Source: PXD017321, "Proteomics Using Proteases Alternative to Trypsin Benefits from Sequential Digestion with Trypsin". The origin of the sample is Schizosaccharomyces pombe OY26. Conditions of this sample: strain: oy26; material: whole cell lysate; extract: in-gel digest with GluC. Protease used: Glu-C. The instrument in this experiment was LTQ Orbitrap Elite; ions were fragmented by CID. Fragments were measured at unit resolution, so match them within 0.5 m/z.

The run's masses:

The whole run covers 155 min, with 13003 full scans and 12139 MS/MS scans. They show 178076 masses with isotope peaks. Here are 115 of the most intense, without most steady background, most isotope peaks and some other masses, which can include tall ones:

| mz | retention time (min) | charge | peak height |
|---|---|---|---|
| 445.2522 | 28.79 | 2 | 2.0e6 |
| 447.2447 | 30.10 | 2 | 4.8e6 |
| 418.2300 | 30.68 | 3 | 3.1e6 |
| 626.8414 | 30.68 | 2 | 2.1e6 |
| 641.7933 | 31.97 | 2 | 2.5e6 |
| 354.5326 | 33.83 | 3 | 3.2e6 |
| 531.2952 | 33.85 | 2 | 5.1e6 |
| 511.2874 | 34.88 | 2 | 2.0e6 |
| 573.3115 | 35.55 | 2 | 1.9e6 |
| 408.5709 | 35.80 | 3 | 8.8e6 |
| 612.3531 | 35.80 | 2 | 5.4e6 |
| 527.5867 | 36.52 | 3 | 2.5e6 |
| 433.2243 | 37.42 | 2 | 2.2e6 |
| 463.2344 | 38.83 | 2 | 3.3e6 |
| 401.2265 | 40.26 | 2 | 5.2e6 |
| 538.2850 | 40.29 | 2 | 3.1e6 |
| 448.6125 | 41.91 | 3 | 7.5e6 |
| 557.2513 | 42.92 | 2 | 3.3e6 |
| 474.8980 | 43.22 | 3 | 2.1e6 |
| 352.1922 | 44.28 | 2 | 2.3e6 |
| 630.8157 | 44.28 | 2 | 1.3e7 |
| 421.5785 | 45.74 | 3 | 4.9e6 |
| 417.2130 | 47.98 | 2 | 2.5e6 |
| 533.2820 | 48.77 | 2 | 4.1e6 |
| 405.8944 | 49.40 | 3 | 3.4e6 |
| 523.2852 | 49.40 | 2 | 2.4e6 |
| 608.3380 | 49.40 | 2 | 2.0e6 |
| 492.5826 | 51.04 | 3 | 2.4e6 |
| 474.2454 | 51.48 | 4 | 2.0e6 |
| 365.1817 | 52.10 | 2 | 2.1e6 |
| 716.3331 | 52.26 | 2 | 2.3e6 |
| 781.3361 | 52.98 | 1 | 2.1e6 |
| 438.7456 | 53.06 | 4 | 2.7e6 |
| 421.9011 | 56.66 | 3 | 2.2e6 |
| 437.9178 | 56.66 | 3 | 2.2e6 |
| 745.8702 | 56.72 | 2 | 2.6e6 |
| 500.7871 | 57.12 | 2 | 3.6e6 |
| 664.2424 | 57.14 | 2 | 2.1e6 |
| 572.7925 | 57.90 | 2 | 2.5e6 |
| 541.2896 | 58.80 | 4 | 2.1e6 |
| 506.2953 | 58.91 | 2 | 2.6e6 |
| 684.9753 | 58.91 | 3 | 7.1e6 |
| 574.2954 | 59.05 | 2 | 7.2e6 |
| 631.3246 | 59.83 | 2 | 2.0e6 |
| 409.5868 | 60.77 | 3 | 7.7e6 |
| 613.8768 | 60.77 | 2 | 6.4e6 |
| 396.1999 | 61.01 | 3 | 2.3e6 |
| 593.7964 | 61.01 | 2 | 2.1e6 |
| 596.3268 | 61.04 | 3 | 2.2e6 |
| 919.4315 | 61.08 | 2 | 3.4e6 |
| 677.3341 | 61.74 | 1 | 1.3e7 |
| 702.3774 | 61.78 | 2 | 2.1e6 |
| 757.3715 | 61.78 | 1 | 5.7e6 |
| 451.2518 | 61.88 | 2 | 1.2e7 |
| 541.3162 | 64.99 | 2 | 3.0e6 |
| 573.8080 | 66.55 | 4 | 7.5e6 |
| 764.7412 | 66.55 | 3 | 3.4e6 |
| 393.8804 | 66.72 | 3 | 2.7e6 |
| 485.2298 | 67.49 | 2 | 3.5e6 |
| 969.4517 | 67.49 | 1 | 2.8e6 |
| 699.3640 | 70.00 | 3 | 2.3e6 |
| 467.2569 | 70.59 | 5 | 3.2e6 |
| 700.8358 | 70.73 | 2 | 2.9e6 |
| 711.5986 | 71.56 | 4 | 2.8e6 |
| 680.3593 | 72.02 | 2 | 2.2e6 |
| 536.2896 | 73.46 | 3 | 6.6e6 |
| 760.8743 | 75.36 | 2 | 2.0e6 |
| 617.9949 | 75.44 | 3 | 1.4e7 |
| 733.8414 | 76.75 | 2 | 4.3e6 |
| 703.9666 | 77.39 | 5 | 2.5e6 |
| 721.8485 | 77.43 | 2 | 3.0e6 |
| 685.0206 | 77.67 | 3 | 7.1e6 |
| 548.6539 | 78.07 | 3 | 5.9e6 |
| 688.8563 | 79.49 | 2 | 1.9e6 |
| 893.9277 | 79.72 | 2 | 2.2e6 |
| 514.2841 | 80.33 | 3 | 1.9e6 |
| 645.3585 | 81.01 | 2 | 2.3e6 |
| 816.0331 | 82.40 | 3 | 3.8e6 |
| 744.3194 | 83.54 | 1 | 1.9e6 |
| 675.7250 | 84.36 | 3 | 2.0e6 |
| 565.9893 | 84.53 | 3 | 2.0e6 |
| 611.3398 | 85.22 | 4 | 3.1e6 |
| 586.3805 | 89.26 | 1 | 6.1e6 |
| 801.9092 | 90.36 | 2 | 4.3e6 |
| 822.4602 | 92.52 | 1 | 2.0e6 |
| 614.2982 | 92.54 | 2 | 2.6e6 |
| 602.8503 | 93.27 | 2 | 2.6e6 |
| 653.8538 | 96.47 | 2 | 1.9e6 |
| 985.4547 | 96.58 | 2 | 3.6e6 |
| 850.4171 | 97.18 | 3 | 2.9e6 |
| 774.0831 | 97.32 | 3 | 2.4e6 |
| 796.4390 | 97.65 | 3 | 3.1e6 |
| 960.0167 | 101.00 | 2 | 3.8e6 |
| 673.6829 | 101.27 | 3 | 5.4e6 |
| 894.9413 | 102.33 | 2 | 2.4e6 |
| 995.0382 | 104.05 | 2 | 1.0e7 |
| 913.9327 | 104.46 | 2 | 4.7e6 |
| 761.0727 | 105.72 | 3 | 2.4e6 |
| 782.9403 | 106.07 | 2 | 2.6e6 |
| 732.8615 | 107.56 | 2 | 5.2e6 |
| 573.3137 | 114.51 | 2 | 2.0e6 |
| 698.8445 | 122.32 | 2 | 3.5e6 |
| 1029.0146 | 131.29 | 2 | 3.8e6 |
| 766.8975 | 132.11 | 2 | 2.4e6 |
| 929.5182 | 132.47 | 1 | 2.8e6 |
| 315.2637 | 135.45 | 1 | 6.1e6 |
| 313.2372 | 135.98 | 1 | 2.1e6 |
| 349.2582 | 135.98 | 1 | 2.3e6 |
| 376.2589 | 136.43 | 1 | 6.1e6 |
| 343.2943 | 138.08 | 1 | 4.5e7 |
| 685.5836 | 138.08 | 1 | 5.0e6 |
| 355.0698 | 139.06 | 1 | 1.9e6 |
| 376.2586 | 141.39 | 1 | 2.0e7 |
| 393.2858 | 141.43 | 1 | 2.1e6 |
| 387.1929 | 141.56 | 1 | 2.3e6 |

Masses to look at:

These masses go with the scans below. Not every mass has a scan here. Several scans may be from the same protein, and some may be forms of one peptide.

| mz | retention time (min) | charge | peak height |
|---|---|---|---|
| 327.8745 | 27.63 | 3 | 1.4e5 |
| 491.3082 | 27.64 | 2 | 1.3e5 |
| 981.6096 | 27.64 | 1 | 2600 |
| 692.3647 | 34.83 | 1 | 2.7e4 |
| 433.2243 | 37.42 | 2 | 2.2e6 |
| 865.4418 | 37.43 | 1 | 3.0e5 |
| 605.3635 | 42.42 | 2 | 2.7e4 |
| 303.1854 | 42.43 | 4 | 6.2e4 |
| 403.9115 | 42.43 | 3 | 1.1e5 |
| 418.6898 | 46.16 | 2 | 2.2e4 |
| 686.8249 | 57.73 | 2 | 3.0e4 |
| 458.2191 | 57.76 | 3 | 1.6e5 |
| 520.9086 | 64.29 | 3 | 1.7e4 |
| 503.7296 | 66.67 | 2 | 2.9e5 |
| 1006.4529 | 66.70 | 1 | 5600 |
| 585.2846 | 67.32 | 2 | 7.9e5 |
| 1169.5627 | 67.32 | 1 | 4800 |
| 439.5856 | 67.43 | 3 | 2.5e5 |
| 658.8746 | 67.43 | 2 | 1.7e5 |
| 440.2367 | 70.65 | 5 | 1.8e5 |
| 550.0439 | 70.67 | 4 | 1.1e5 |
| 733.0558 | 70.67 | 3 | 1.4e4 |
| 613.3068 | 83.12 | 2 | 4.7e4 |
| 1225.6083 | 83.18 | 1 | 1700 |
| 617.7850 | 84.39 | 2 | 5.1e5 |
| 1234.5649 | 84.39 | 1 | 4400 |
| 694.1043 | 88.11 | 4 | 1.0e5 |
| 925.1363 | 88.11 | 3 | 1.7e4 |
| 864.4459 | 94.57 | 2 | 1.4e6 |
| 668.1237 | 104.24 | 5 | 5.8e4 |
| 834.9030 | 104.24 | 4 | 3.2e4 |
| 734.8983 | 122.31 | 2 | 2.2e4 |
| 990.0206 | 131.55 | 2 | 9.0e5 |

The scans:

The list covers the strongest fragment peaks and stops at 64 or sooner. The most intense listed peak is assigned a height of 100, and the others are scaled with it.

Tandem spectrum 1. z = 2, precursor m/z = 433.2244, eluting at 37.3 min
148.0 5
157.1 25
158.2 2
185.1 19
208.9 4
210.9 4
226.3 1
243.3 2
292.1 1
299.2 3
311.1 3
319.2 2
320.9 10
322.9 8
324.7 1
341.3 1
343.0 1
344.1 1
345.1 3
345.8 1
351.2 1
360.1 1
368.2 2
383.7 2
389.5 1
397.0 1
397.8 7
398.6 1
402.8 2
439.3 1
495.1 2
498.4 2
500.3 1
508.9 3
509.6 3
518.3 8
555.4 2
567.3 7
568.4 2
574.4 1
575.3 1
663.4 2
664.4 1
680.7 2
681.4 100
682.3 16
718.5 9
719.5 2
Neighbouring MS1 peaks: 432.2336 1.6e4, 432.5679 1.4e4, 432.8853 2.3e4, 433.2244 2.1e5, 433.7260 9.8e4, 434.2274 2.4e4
Proposed sequence: AINKAGYE (prob. 99%)
Protein: Enolase 1-1 (eno101, P40370)
Interpreted peaks: y1 at 148.0, a2 at 157.1, b2 at 185.1, b3 at 299.2, y2 at 311.1, y3 at 368.2, y7²⁺ at 397.8, b6 at 555.4, y5 at 567.3, y5 iso1 at 568.4, y6-H2O at 663.4, y6 at 681.4, y6 iso1 at 682.3, b7 at 718.5, b7 iso1 at 719.5

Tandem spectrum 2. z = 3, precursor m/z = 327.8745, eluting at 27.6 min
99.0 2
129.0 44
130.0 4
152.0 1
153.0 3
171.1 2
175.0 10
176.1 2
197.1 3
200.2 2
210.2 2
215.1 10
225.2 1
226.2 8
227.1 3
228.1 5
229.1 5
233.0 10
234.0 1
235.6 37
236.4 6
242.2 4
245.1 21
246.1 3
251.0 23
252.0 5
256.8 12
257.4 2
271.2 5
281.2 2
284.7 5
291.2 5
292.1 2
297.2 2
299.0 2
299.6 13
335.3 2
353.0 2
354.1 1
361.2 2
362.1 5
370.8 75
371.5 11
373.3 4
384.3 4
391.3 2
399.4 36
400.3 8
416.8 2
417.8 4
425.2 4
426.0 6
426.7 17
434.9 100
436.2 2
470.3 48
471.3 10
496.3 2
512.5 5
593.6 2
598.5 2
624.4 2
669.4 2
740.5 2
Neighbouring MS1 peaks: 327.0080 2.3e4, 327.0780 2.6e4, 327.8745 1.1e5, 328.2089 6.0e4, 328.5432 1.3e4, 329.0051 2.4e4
Proposed sequence: IKAAKPKPE (prob. 99%)
Protein: Enolase 1-1 (eno101, P40370)
Interpreted peaks: y4²⁺ at 235.6, b2 at 242.2, y2 at 245.1, b5²⁺ at 256.8, y5²⁺ at 299.6, y7²⁺ at 370.8, y3 at 373.3, b4 at 384.3, b8²⁺ at 417.8, y8²⁺ at 434.9, y4 at 470.3, y4 iso1 at 471.3, b5 at 512.5, y7 at 740.5

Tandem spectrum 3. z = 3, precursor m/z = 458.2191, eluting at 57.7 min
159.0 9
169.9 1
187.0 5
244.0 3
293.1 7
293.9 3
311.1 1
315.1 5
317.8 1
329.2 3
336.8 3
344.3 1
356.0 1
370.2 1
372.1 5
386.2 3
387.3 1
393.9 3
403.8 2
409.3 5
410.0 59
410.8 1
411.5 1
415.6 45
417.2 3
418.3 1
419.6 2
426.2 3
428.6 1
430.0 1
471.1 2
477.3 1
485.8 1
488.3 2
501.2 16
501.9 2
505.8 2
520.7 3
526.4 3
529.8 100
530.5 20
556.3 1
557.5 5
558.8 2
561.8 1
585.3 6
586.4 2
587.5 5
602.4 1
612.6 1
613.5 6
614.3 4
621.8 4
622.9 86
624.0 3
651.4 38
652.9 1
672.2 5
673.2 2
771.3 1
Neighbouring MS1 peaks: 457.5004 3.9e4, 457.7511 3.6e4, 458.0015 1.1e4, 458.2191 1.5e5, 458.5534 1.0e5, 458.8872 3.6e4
Proposed sequence: AGWGVMVSHRSGE (prob. 99%)
Protein: Enolase 1-1 (eno101, P40370)
Interpreted peaks: immonium W at 159.0, y2-H2O at 187.0, b3 at 315.1, y6²⁺ at 336.8, b4 at 372.1, y11³⁺ at 415.6, y9²⁺ at 501.2, y10²⁺ at 529.8, y5 at 585.3, y5 iso1 at 586.4, b12²⁺ at 613.5, y11²⁺ at 622.9, y12²⁺ at 651.4, y6 at 672.2, y6 iso1 at 673.2

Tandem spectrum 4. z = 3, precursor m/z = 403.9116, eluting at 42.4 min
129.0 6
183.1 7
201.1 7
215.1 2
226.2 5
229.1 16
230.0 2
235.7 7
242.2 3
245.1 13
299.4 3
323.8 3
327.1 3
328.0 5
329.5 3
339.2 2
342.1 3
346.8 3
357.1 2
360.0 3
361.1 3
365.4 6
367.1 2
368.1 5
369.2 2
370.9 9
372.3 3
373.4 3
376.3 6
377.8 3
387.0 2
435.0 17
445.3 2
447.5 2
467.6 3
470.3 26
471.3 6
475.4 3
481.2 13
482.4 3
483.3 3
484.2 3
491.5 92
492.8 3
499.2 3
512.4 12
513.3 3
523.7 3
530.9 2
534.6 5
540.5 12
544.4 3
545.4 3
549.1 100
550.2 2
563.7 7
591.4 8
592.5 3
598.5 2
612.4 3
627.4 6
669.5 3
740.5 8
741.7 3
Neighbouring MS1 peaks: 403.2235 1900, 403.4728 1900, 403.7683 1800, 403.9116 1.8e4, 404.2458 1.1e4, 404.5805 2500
Compared with scan 2, this peptide measures about 228.11 Da heavier. Shared peaks include scan 2's y2 and y8²⁺. Moved by the same mass: scan 2's b4 to 612.4 (b6 here).
Proposed sequence: LDIKAAKPKPE (prob. 99%)
Protein: Enolase 1-1 (eno101, P40370)
Interpreted peaks: b2 at 229.1, y2 at 245.1, b3 at 342.1, y7²⁺ or b7²⁺ at 370.9, y8²⁺ at 435.0, y4 or b4 at 470.3, y9²⁺ at 491.5, y10²⁺ at 549.1, y5 at 598.5, b6 at 612.4, y6 at 669.5, y7 or b7 at 740.5

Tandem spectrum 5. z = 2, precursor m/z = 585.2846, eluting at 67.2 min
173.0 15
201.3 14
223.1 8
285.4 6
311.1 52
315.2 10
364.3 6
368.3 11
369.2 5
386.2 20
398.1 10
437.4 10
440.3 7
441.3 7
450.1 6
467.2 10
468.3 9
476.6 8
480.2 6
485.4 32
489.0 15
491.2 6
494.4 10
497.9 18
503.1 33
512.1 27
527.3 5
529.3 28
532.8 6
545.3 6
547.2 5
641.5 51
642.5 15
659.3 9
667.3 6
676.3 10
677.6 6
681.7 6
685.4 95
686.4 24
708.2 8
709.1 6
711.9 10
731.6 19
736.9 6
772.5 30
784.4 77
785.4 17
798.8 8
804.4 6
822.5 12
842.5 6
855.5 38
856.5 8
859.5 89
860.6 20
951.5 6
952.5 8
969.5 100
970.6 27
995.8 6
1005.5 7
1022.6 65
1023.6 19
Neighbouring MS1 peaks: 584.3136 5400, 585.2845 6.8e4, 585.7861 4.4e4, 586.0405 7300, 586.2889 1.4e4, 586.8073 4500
Proposed sequence: SLNAVRMSYE (prob. 99%)
Protein: Enolase 1-1 (eno101, P40370)
Interpreted peaks: b2 at 201.3, y2 at 311.1, b3 at 315.2, b4-H2O at 368.3, b4 at 386.2, y3 at 398.1, b5 or y8²⁺ at 485.4, b9²⁺ at 512.1, y4 at 529.3, b6 at 641.5, b6 iso1 at 642.5, y5-H2O at 667.3, y5 at 685.4, y5 iso1 at 686.4, b7 at 772.5, y6 at 784.4, y6 iso1 at 785.4, b8-NH3 at 842.5, y7 at 855.5, y7 iso1 at 856.5, b8 at 859.5, b8 iso1 at 860.6, y8-H2O at 951.5, y8-NH3 at 952.5, y8 at 969.5, y8 iso1 at 970.6, b9-NH3 at 1005.5, b9 at 1022.6, b9 iso1 at 1023.6

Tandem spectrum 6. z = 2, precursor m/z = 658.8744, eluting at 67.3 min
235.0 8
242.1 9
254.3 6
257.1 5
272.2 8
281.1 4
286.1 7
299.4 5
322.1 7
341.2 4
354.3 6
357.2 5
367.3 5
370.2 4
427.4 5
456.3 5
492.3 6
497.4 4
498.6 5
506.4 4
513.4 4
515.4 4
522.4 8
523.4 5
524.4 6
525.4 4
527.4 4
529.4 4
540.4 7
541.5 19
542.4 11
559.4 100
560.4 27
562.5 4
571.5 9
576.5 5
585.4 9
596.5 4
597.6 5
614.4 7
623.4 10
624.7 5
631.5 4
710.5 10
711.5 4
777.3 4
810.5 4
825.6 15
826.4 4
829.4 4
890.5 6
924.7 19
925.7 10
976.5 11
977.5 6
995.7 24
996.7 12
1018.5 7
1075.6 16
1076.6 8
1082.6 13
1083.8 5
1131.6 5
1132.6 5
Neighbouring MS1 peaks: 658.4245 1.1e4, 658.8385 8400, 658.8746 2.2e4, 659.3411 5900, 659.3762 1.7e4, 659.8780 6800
Proposed sequence: GKIKIGLDVASSE (prob. 99%)
Protein: Enolase 1-1 (eno101, P40370)
Interpreted peaks: y2 at 235.0, y3 at 322.1, b4 at 427.4, y5 at 492.3, b5-H2O at 522.4, b5 at 540.4, b12²⁺ at 585.4, b7 at 710.5, b7 iso1 at 711.5, y8 at 777.3, b8 at 825.6, b8 iso1 at 826.4, y9 at 890.5, b9 at 924.7, b9 iso1 at 925.7, b10 at 995.7, b10 iso1 at 996.7, y10 at 1018.5, b11 at 1082.6, b11 iso1 at 1083.8, y11 at 1131.6, y11 iso1 at 1132.6

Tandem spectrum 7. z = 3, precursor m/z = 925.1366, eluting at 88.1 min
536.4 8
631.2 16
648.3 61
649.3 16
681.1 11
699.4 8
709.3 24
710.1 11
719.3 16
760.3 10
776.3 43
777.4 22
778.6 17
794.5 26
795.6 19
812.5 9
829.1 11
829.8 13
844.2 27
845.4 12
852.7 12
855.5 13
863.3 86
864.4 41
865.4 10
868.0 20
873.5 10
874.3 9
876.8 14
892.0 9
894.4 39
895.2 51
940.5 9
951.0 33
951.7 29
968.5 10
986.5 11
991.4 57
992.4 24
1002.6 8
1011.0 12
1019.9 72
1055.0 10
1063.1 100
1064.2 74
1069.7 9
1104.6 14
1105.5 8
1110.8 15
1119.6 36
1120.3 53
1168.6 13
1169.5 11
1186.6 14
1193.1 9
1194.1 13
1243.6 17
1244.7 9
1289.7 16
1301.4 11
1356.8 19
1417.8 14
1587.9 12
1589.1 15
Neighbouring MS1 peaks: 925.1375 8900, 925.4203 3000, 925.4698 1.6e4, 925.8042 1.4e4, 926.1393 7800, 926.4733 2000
Proposed sequence: TADTFISHLTVGIGAGQLKSGAPC(+57.02)RSE (prob. 99%)
Protein: Enolase 1-1 (eno101, P40370)
Interpreted peaks: b5 at 536.4, y5-NH3 or b6-H2O at 631.2, y5 at 648.3, y13²⁺ at 681.1, y14²⁺ or y21³⁺ at 709.3, y6 at 719.3, y7 at 776.3, y7 iso1 at 777.4, y16²⁺ at 794.5, y17²⁺ at 844.2, b8-H2O at 855.5, y8 at 863.3, y8 iso1 at 864.4, y25³⁺ at 868.0, b8 at 873.5, b18²⁺ at 892.0, y18²⁺ at 894.4, y19²⁺ at 951.0, b9-H2O at 968.5, b9 at 986.5, y9 at 991.4, y9 iso1 at 992.4, y20²⁺ at 1019.9, y21²⁺ at 1063.1, y10 at 1104.6, y10 iso1 at 1105.5, y22²⁺ at 1119.6, b11-H2O at 1168.6, b11-H2O iso1 at 1169.5, b11 at 1186.6, y23²⁺ at 1193.1, b12 or y24²⁺ at 1243.6, y12 at 1289.7, y25²⁺ at 1301.4, b13 at 1356.8, y14 at 1417.8, y16 at 1587.9, y16 iso1 at 1589.1

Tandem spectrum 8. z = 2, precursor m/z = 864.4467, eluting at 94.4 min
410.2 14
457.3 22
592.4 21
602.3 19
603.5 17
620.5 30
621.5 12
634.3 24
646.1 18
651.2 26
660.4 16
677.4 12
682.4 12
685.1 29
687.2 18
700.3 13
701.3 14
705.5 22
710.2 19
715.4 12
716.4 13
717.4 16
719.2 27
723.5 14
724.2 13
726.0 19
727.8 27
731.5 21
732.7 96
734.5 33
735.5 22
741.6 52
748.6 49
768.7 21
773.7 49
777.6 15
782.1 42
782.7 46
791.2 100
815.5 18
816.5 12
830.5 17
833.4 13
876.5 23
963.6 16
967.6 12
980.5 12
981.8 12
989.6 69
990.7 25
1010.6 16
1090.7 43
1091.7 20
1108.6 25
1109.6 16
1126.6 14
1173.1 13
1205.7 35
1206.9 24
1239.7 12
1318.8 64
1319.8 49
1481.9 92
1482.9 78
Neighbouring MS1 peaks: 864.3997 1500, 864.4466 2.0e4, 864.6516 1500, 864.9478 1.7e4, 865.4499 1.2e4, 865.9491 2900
Proposed sequence: NKLTYQQLTDLYVE (prob. 99%)
Protein: Enolase 1-1 (eno101, P40370)
Interpreted peaks: y3 at 410.2, b4 at 457.3, a5 at 592.4, b5-H2O at 602.3, b5 at 620.5, b5 iso1 at 621.5, b6-NH3 at 731.5, b12²⁺ at 741.6, b6 at 748.6, b13²⁺ at 791.2, b7 at 876.5, y8-NH3 at 963.6, y8 at 980.5, b8 at 989.6, b8 iso1 at 990.7, b9 at 1090.7, b9 iso1 at 1091.7, y9 at 1108.6, y9 iso1 at 1109.6, b10 at 1205.7, b11 at 1318.8, b11 iso1 at 1319.8, b12 at 1481.9, b12 iso1 at 1482.9

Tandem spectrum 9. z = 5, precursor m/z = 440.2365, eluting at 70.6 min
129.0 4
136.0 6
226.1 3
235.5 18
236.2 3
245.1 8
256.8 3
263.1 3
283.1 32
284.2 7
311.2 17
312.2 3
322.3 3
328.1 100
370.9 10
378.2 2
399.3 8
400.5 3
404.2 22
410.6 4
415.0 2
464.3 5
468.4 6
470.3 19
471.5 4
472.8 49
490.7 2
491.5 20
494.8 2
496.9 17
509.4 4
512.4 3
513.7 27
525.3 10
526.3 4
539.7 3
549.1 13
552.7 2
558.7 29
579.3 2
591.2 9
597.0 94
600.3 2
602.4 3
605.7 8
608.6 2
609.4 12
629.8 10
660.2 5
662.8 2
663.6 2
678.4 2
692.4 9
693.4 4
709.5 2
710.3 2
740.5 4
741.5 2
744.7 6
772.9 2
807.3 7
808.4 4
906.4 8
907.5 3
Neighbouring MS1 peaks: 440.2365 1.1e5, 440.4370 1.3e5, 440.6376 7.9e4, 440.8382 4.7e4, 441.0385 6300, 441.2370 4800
Relative to scan 4, this peptide measures about 987.43 Da heavier. Recurring here: scan 4's y2, y9²⁺ and y10²⁺.
Proposed sequence: FYVDGKYDLDIKAAKPKPE (prob. 99%)
Protein: Enolase 1-1 (eno101, P40370)
Interpreted peaks: immonium Y at 136.0, y2 at 245.1, a2 at 283.1, b2 at 311.2, y9³⁺ at 328.1, y7²⁺ at 370.9, y11³⁺ at 404.2, y4 at 470.3, y4 iso1 at 471.5, y9²⁺ at 491.5, y13³⁺ at 496.9, b4 at 525.3, b4 iso1 at 526.3, y10²⁺ at 549.1, y15³⁺ at 558.7, y16³⁺ at 597.0, y11²⁺ at 605.7, y17³⁺ at 629.8, y12²⁺ at 662.8, b6-H2O at 692.4, b6 at 710.3, y7 at 740.5, y7 iso1 at 741.5, y13²⁺ at 744.7

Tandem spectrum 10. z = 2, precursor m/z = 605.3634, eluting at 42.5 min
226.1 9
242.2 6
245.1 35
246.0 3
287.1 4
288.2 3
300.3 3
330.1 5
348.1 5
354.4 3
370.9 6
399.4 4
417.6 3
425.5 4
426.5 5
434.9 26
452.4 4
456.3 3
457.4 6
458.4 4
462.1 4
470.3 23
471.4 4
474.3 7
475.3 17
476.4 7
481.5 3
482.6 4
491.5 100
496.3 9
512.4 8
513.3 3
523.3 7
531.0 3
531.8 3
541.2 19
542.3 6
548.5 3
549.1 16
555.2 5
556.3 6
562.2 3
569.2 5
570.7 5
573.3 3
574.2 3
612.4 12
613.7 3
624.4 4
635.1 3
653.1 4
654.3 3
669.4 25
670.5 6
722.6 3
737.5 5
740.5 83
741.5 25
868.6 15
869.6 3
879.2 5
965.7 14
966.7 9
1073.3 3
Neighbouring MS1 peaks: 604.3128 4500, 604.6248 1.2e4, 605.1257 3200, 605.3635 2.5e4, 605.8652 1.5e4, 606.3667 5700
Same neutral mass as scan 4, at another charge and at about the same time. Recurring here: scan 4's b6, y2, y6, y8²⁺, y9²⁺ and y10²⁺.
Proposed sequence: LDIKAAKPKPE (prob. 99%)
Protein: Enolase 1-1 (eno101, P40370)
Interpreted peaks: y2 at 245.1, y8²⁺ at 434.9, y4 or b4 at 470.3, y9²⁺ at 491.5, b5-H2O at 523.3, y10²⁺ at 549.1, b6 at 612.4, y6 at 669.4, y6 iso1 at 670.5, y7 at 740.5, y7 iso1 at 741.5, y8 at 868.6, y8 iso1 at 869.6, b9 at 965.7, b9 iso1 at 966.7

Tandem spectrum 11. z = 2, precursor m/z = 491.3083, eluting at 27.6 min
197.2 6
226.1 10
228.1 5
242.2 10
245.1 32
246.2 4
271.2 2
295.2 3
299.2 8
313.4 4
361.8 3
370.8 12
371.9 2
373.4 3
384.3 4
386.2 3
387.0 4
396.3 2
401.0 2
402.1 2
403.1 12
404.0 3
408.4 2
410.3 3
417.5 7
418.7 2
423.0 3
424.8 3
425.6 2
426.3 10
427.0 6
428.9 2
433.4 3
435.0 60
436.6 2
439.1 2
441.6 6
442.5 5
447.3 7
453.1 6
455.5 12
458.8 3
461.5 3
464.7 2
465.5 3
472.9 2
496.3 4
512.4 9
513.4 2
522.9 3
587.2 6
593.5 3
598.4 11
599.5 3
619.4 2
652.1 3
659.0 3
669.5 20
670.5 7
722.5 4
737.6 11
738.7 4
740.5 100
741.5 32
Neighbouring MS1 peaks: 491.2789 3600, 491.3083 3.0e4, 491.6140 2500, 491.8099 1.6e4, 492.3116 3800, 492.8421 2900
Same neutral mass as scan 2, in a different charge state and at about the same time. Shared peaks include that scan's b2, b4, b5, y2, y3, y7, y7²⁺ and y8²⁺.
Proposed sequence: IKAAKPKPE (prob. 99%)
Protein: Enolase 1-1 (eno101, P40370)
Interpreted peaks: b2 at 242.2, y2 at 245.1, b3-H2O at 295.2, y7²⁺ at 370.8, y3 at 373.4, b4 at 384.3, y8²⁺ at 435.0, b5 at 512.4, b5 iso1 at 513.4, y5 at 598.4, y5 iso1 at 599.5, y6 at 669.5, y6 iso1 at 670.5, y7-H2O at 722.5, b7 at 737.6, b7 iso1 at 738.7, y7 at 740.5, y7 iso1 at 741.5

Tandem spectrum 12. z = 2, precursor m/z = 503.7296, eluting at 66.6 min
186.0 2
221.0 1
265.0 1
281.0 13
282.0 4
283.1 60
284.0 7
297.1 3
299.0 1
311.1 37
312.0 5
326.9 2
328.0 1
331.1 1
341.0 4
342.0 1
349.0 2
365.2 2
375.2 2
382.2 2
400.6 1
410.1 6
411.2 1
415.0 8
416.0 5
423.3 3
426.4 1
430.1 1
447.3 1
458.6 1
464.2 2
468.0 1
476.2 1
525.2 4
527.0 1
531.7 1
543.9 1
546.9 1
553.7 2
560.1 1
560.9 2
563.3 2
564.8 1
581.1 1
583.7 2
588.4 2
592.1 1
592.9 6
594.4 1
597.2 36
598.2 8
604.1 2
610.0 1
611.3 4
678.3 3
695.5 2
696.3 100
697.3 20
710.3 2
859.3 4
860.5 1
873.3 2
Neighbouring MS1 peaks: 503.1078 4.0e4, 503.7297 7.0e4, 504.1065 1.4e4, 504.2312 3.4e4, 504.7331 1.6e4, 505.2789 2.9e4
Proposed sequence: FYVDGKYD (prob. 99%)
Protein: Enolase 1-1 (eno101, P40370)
Interpreted peaks: a2 at 283.1, y2 at 297.1, b2 at 311.1, b3 at 410.1, b3 iso1 at 411.2, b4 at 525.2, y5 at 597.2, y5 iso1 at 598.2, y6-H2O at 678.3, y6 at 696.3, y6 iso1 at 697.3, y7 at 859.3, y7 iso1 at 860.5

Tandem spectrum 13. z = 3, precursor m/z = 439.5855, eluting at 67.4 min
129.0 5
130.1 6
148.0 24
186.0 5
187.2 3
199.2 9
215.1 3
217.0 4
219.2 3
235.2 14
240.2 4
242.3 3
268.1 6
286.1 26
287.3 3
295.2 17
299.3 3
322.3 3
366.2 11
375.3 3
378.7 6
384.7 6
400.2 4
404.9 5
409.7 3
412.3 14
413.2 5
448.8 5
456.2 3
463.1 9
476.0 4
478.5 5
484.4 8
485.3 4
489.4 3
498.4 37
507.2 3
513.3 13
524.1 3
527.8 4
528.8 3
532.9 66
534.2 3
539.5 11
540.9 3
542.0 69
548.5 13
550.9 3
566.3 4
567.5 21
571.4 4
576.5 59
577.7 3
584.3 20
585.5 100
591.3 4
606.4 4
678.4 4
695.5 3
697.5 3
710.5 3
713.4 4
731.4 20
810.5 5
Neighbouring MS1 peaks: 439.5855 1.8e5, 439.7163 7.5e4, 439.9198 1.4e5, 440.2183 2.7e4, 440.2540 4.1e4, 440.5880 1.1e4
Same neutral mass as scan 6, in a different charge state and at about the same time. Recurring here: that scan's b7, b12²⁺ and y2.
Proposed sequence: GKIKIGLDVASSE (prob. 99%)
Protein: Enolase 1-1 (eno101, P40370)
Interpreted peaks: y1-H2O at 130.1, y1 at 148.0, b2 at 186.0, y2-H2O at 217.0, y2 at 235.2, b9²⁺ at 463.1, b10²⁺ at 498.4, b11-H2O²⁺ at 532.9, b11²⁺ at 542.0, b12-H2O²⁺ at 576.5, b12²⁺ at 585.5, b7 at 710.5

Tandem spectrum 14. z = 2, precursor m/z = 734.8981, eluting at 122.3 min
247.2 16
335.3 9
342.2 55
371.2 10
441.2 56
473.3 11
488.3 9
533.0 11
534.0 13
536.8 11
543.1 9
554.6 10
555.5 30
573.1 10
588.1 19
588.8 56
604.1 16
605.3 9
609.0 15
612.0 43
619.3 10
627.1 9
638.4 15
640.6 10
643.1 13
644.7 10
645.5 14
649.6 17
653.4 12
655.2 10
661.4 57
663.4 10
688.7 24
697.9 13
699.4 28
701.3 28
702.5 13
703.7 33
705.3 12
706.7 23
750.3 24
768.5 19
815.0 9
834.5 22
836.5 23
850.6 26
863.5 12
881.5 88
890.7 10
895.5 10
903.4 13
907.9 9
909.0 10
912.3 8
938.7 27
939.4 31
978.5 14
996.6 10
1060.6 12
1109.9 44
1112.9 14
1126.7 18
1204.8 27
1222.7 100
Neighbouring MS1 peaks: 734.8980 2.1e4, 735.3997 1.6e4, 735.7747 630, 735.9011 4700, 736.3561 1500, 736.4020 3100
Proposed sequence: LQTPQEALDLIVE (prob. 99%)
Protein: Enolase 1-1 (eno101, P40370)
Interpreted peaks: y2 at 247.2, y4 at 473.3, y6 at 701.3, b7 at 768.5, b8-H2O at 863.5, b8 at 881.5, b9-H2O at 978.5, b9 at 996.6, b10 at 1109.9, y10 at 1126.7, b11-H2O at 1204.8, b11 at 1222.7

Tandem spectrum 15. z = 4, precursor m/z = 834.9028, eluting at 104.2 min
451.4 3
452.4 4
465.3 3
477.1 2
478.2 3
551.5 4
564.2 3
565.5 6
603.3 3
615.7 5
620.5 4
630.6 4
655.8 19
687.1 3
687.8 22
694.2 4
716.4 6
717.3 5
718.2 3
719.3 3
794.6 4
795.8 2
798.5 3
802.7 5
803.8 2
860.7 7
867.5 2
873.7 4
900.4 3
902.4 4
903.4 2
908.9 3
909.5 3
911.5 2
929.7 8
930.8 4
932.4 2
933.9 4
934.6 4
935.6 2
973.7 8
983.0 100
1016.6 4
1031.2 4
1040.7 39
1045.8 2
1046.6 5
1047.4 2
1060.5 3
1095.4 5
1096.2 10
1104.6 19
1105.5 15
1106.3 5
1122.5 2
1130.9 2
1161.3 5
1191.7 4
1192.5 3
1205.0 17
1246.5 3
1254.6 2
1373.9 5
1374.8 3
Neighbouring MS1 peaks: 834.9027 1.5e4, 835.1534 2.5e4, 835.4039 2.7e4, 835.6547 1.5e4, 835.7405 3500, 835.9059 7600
Proposed sequence: LSKKYPIVSIEDPFDQDDWSAWTHMKAE (prob. 99%)
Protein: Enolase 1-1 (eno101, P40370)
Interpreted peaks: b10²⁺ at 565.5, b5 at 620.5, b12²⁺ or y17-H2O³⁺ at 687.8, y6 at 716.4, y7 at 902.4, y7 iso1 at 903.4, b8 at 929.7, b8 iso1 at 930.8, y16-H2O²⁺ or y8 at 973.7, y9 at 1060.5, y18-NH3²⁺ at 1096.2, y18²⁺ at 1104.6, y19²⁺ at 1161.3, y20²⁺ at 1205.0, b12 at 1373.9, b12 iso1 at 1374.8

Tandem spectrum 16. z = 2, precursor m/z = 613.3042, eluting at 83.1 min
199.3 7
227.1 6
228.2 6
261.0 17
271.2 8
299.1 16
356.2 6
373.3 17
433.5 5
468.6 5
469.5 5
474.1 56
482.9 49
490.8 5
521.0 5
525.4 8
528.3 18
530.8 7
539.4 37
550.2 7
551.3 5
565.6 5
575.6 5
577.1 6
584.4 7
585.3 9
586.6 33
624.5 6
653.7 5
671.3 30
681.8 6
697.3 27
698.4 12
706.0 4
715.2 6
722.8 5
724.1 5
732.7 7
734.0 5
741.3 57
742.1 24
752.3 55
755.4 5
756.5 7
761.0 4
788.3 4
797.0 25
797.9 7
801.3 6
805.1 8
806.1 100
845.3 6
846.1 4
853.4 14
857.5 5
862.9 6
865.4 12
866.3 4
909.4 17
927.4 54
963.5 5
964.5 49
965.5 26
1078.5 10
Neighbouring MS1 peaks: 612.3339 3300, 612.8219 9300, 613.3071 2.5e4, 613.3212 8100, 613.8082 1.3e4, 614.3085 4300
Proposed sequence: GGIAPDLQTPQE (prob. 99%)
Protein: Enolase 1-1 (eno101, P40370)
Interpreted peaks: b3 at 228.2, a4 at 271.2, b4 at 299.1, y3-NH3 at 356.2, y3 at 373.3, y4 at 474.1, y6-H2O at 697.3, y6-H2O iso1 at 698.4, b8 at 752.3, b9 at 853.4, y8-H2O at 909.4, y8 at 927.4, b11 at 1078.5

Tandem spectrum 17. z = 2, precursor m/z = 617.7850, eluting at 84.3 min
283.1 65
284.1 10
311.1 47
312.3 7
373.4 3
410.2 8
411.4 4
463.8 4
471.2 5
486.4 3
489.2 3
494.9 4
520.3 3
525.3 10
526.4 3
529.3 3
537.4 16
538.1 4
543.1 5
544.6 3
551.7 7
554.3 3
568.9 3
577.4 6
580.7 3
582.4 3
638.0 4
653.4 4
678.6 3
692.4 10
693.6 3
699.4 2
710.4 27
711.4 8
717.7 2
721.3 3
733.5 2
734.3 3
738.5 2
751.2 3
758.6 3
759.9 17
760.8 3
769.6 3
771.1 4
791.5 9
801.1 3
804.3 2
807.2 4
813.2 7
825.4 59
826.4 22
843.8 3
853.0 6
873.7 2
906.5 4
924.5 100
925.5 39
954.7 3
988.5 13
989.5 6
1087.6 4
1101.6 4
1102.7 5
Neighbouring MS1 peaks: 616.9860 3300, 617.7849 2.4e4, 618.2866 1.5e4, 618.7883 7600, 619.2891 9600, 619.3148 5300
Against scan 12, the neutral mass is about 228.11 Da heavier. Shared peaks include scan 12's b2 and b3. Shifted by that mass: scan 12's y5 to 825.4 (y7 here), y6 to 924.5 (y8 here), y7 to 1087.6 (y9 here).
Proposed sequence: FYVDGKYDLD (prob. 99%)
Protein: Enolase 1-1 (eno101, P40370)
Interpreted peaks: a2 at 283.1, b2 at 311.1, b3 at 410.2, y4 or b4 at 525.3, a5 at 554.3, b5 at 582.4, y5 at 653.4, b6-H2O or y6-H2O at 692.4, y6 or b6 at 710.4, y7 at 825.4, y7 iso1 at 826.4, y8-H2O at 906.5, y8 at 924.5, y8 iso1 at 925.5, b8 at 988.5, b8 iso1 at 989.5, y9 at 1087.6, b9 at 1101.6

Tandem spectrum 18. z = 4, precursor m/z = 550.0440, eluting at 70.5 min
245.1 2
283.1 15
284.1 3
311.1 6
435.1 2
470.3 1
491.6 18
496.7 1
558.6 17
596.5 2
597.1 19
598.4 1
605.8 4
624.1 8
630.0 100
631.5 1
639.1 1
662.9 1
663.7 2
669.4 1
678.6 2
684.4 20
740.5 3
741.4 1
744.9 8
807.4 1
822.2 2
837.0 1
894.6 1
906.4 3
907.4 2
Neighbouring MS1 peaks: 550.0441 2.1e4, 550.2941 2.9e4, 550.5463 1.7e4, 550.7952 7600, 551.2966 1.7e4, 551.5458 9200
Same neutral mass as scan 9, in a different charge state and at about the same time. The peaks in common include scan 9's b2, y7, y9²⁺, y11²⁺, y13²⁺, y15³⁺ and y17³⁺.
Proposed sequence: FYVDGKYDLDIKAAKPKPE (prob. 99%)
Protein: Enolase 1-1 (eno101, P40370)
Interpreted peaks: a2 at 283.1, b2 at 311.1, y9²⁺ at 491.6, y15³⁺ at 558.6, y11-NH3²⁺ or y16³⁺ at 597.1, y11²⁺ at 605.8, y17-NH3³⁺ or y17-H2O³⁺ at 624.1, y17³⁺ at 630.0, y18³⁺ or b18³⁺ at 684.4, y7 at 740.5, y7 iso1 at 741.4, y13²⁺ at 744.9

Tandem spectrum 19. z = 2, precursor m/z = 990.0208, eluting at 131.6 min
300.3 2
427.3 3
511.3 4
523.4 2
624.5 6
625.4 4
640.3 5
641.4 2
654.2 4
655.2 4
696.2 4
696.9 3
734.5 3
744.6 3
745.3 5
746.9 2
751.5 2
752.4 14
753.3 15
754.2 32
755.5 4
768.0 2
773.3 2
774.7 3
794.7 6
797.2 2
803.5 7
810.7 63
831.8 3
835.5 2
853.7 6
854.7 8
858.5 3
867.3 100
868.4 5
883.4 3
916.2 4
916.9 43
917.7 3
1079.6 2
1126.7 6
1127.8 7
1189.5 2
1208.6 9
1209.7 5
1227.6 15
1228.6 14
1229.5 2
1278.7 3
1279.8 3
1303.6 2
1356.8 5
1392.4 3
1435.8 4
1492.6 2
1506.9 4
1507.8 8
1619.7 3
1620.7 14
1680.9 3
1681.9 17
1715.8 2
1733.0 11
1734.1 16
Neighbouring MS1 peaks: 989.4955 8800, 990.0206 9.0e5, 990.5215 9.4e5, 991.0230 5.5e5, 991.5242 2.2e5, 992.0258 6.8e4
Compared with scan 14, this peptide measures about 510.25 Da heavier. Recurring here: that scan's y10. Moved by the same mass: that scan's b7 to 1278.7 (b13 here), b9 to 1506.9 (b15 here), b10 to 1619.7 (b16 here), b11 to 1733.0 (b17 here).
Proposed sequence: GGIAPDLQTPQEALDLIVE (prob. 99%)
Protein: Enolase 1-1 (eno101, P40370)
Interpreted peaks: b6 at 511.3, b7 at 624.5, b8-H2O at 734.5, b8 at 752.4, b9-H2O at 835.5, b9 at 853.7, y8-H2O at 883.4, y10 at 1126.7, b12-H2O at 1189.5, y11 at 1227.6, y11 iso1 at 1228.6, b13 at 1278.7, b15 at 1506.9, b16 at 1619.7, y15 at 1680.9, b17 at 1733.0, y16-H2O at 1734.1

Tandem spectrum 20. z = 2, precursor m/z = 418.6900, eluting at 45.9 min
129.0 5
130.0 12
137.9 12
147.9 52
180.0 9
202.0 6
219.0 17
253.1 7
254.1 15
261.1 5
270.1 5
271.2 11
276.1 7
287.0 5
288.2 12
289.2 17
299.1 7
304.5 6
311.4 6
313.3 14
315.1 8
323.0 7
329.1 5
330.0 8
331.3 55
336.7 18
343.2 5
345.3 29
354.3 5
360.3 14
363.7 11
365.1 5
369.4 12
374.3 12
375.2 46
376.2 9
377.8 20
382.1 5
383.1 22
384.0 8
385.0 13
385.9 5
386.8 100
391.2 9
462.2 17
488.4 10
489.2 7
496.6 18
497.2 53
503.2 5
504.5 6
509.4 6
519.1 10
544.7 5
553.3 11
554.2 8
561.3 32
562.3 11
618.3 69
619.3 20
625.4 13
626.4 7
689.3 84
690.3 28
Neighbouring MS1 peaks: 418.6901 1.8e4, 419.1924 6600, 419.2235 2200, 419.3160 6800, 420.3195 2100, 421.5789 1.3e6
Proposed sequence: AM(+15.99)RWGAE (prob. 99%)
Protein: Enolase 1-1 (eno101, P40370)
Interpreted peaks: y1 at 147.9, b2 or y2 at 219.0, y3 at 276.1, b3 at 375.2, b3 iso1 at 376.2, y4 at 462.2, b4 at 561.3, b4 iso1 at 562.3, y5 at 618.3, y5 iso1 at 619.3, b6 at 689.3, b6 iso1 at 690.3

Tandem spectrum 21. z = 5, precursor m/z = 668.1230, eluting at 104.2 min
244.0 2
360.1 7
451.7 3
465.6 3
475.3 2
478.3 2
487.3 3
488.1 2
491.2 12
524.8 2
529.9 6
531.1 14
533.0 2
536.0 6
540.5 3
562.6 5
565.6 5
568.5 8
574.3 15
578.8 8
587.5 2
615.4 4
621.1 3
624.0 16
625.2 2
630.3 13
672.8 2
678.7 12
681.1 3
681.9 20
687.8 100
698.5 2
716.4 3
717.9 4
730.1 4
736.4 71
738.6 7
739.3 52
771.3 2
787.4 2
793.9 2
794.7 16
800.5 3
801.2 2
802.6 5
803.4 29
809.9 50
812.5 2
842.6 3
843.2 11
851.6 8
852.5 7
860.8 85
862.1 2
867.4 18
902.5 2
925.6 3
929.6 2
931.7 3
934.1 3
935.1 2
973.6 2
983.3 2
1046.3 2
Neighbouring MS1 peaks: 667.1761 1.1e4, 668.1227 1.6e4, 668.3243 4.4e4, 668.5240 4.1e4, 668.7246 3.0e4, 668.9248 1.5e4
The same neutral mass as scan 15, in a different charge state and at about the same time. Recurring here: that scan's b8, y6 and y7.
Proposed sequence: LSKKYPIVSIEDPFDQDDWSAWTHMKAE (prob. 99%)
Protein: Enolase 1-1 (eno101, P40370)
Interpreted peaks: y4 at 478.3, y9²⁺ at 531.1, y14³⁺ at 574.3, y5 at 615.4, y10²⁺ at 624.0, b11²⁺ at 630.3, b12²⁺ or y17-H2O³⁺ at 687.8, y6 at 716.4, b13²⁺ at 736.4, b14²⁺ at 809.9, y14-H2O²⁺ at 851.6, y14²⁺ at 860.8, b15²⁺ at 867.4, y7 at 902.5, b8 at 929.6, y15²⁺ at 934.1

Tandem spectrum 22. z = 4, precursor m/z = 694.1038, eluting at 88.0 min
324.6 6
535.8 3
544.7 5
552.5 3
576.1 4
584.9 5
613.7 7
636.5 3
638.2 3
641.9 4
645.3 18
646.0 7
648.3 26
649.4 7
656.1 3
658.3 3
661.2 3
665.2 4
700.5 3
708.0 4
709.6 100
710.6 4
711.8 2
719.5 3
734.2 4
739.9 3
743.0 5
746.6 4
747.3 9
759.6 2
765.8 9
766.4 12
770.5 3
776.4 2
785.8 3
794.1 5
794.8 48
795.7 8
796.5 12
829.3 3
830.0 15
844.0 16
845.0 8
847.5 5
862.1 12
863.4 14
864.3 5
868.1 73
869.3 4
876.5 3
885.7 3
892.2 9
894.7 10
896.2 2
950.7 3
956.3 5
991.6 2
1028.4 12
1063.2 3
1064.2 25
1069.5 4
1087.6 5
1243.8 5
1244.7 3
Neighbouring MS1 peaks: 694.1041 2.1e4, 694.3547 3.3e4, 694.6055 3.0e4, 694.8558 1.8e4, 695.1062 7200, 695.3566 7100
Same neutral mass as scan 7, in a different charge state and at about the same time. Shared peaks include that scan's y7, y8, y9, y16²⁺, y17²⁺, y18²⁺, y21²⁺ and y25³⁺.
Proposed sequence: TADTFISHLTVGIGAGQLKSGAPC(+57.02)RSE (prob. 99%)
Protein: Enolase 1-1 (eno101, P40370)
Interpreted peaks: y12²⁺ at 645.3, y5 at 648.3, y14²⁺ or b22³⁺ at 709.6, b15²⁺ at 743.0, y15²⁺ at 765.8, y7 at 776.4, y16²⁺ at 794.8, y17²⁺ at 844.0, y8 at 863.4, y8 iso1 at 864.3, y25³⁺ at 868.1, b18²⁺ at 892.2, y18²⁺ at 894.7, b19²⁺ at 956.3, y9 at 991.6, b21²⁺ at 1028.4, y21²⁺ at 1063.2, b10-H2O at 1069.5, b10 at 1087.6

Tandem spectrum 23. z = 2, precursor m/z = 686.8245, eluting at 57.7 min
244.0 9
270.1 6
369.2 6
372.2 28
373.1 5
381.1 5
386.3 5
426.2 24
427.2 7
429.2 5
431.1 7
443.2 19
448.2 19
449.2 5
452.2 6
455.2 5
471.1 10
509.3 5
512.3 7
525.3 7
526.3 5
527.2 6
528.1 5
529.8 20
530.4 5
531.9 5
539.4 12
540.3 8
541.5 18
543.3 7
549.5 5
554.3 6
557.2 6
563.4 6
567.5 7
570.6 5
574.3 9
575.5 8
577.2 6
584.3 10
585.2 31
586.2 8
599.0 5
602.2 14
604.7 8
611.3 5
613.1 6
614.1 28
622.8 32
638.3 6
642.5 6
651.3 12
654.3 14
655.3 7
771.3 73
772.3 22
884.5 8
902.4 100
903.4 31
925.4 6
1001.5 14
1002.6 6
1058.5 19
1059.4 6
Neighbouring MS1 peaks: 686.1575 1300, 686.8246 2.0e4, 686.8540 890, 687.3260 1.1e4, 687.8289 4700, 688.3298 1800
The same neutral mass as scan 3, at another charge and at about the same time. Recurring here: that scan's b4, y5, y10²⁺, y11²⁺ and y12²⁺.
Proposed sequence: AGWGVMVSHRSGE (prob. 99%)
Protein: Enolase 1-1 (eno101, P40370)
Interpreted peaks: b4 at 372.2, b4 iso1 at 373.1, y4-NH3 at 431.1, a5 at 443.2, y4 at 448.2, y4 iso1 at 449.2, b5 at 471.1, y10²⁺ at 529.8, a6 at 574.3, b6-H2O at 584.3, y5 at 585.2, y5 iso1 at 586.2, b6 at 602.2, y11²⁺ at 622.8, y12²⁺ at 651.3, y6-H2O at 654.3, y7 at 771.3, y7 iso1 at 772.3, y8-H2O at 884.5, y8 at 902.4, y8 iso1 at 903.4, b9 at 925.4, y9 at 1001.5, y9 iso1 at 1002.6, y10 at 1058.5, y10 iso1 at 1059.4

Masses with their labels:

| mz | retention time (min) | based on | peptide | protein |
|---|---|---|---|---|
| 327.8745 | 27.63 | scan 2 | IKAAKPKPE | eno101 |
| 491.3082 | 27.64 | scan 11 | IKAAKPKPE | eno101 |
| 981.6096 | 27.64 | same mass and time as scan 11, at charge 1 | IKAAKPKPE | eno101 |
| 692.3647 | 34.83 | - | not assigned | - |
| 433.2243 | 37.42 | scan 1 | AINKAGYE | eno101 |
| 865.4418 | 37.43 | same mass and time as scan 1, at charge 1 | AINKAGYE | eno101 |
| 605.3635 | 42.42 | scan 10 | LDIKAAKPKPE | eno101 |
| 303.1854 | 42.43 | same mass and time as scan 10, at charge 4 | LDIKAAKPKPE | eno101 |
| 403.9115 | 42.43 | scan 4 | LDIKAAKPKPE | eno101 |
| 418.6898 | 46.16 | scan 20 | AM(+15.99)RWGAE | eno101 |
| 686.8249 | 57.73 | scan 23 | AGWGVMVSHRSGE | eno101 |
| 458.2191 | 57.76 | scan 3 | AGWGVMVSHRSGE | eno101 |
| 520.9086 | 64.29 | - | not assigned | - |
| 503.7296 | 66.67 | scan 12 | FYVDGKYD | eno101 |
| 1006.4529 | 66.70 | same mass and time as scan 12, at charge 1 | FYVDGKYD | eno101 |
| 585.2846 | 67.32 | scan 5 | SLNAVRMSYE | eno101 |
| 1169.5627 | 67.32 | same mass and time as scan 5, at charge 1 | SLNAVRMSYE | eno101 |
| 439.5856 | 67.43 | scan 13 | GKIKIGLDVASSE | eno101 |
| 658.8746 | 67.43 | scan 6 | GKIKIGLDVASSE | eno101 |
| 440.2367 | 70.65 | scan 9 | FYVDGKYDLDIKAAKPKPE | eno101 |
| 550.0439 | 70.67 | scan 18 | FYVDGKYDLDIKAAKPKPE | eno101 |
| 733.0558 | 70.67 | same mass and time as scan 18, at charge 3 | FYVDGKYDLDIKAAKPKPE | eno101 |
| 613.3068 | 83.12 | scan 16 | GGIAPDLQTPQE | eno101 |
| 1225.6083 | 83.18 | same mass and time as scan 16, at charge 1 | GGIAPDLQTPQE | eno101 |
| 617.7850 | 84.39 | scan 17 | FYVDGKYDLD | eno101 |
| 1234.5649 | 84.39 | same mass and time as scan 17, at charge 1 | FYVDGKYDLD | eno101 |
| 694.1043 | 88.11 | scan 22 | TADTFISHLTVGIGAGQLKSGAPC(+57.02)RSE | eno101 |
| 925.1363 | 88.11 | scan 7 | TADTFISHLTVGIGAGQLKSGAPC(+57.02)RSE | eno101 |
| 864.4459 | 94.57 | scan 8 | NKLTYQQLTDLYVE | eno101 |
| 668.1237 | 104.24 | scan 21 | LSKKYPIVSIEDPFDQDDWSAWTHMKAE | eno101 |
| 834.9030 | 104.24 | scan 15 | LSKKYPIVSIEDPFDQDDWSAWTHMKAE | eno101 |
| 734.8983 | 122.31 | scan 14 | LQTPQEALDLIVE | eno101 |
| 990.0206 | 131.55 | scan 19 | GGIAPDLQTPQEALDLIVE | eno101 |

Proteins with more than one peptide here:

- Scans 1, 2, 3, 4, 5, 6, 7, 8, 9, 10, 11, 12, 13, 14, 15, 16, 17, 18, 19, 20, 21, 22 and 23: 16 peptides of Enolase 1-1 (eno101, P40370). These scans cover residues 182-188, 212-312 and 355-404 of its 439 residues.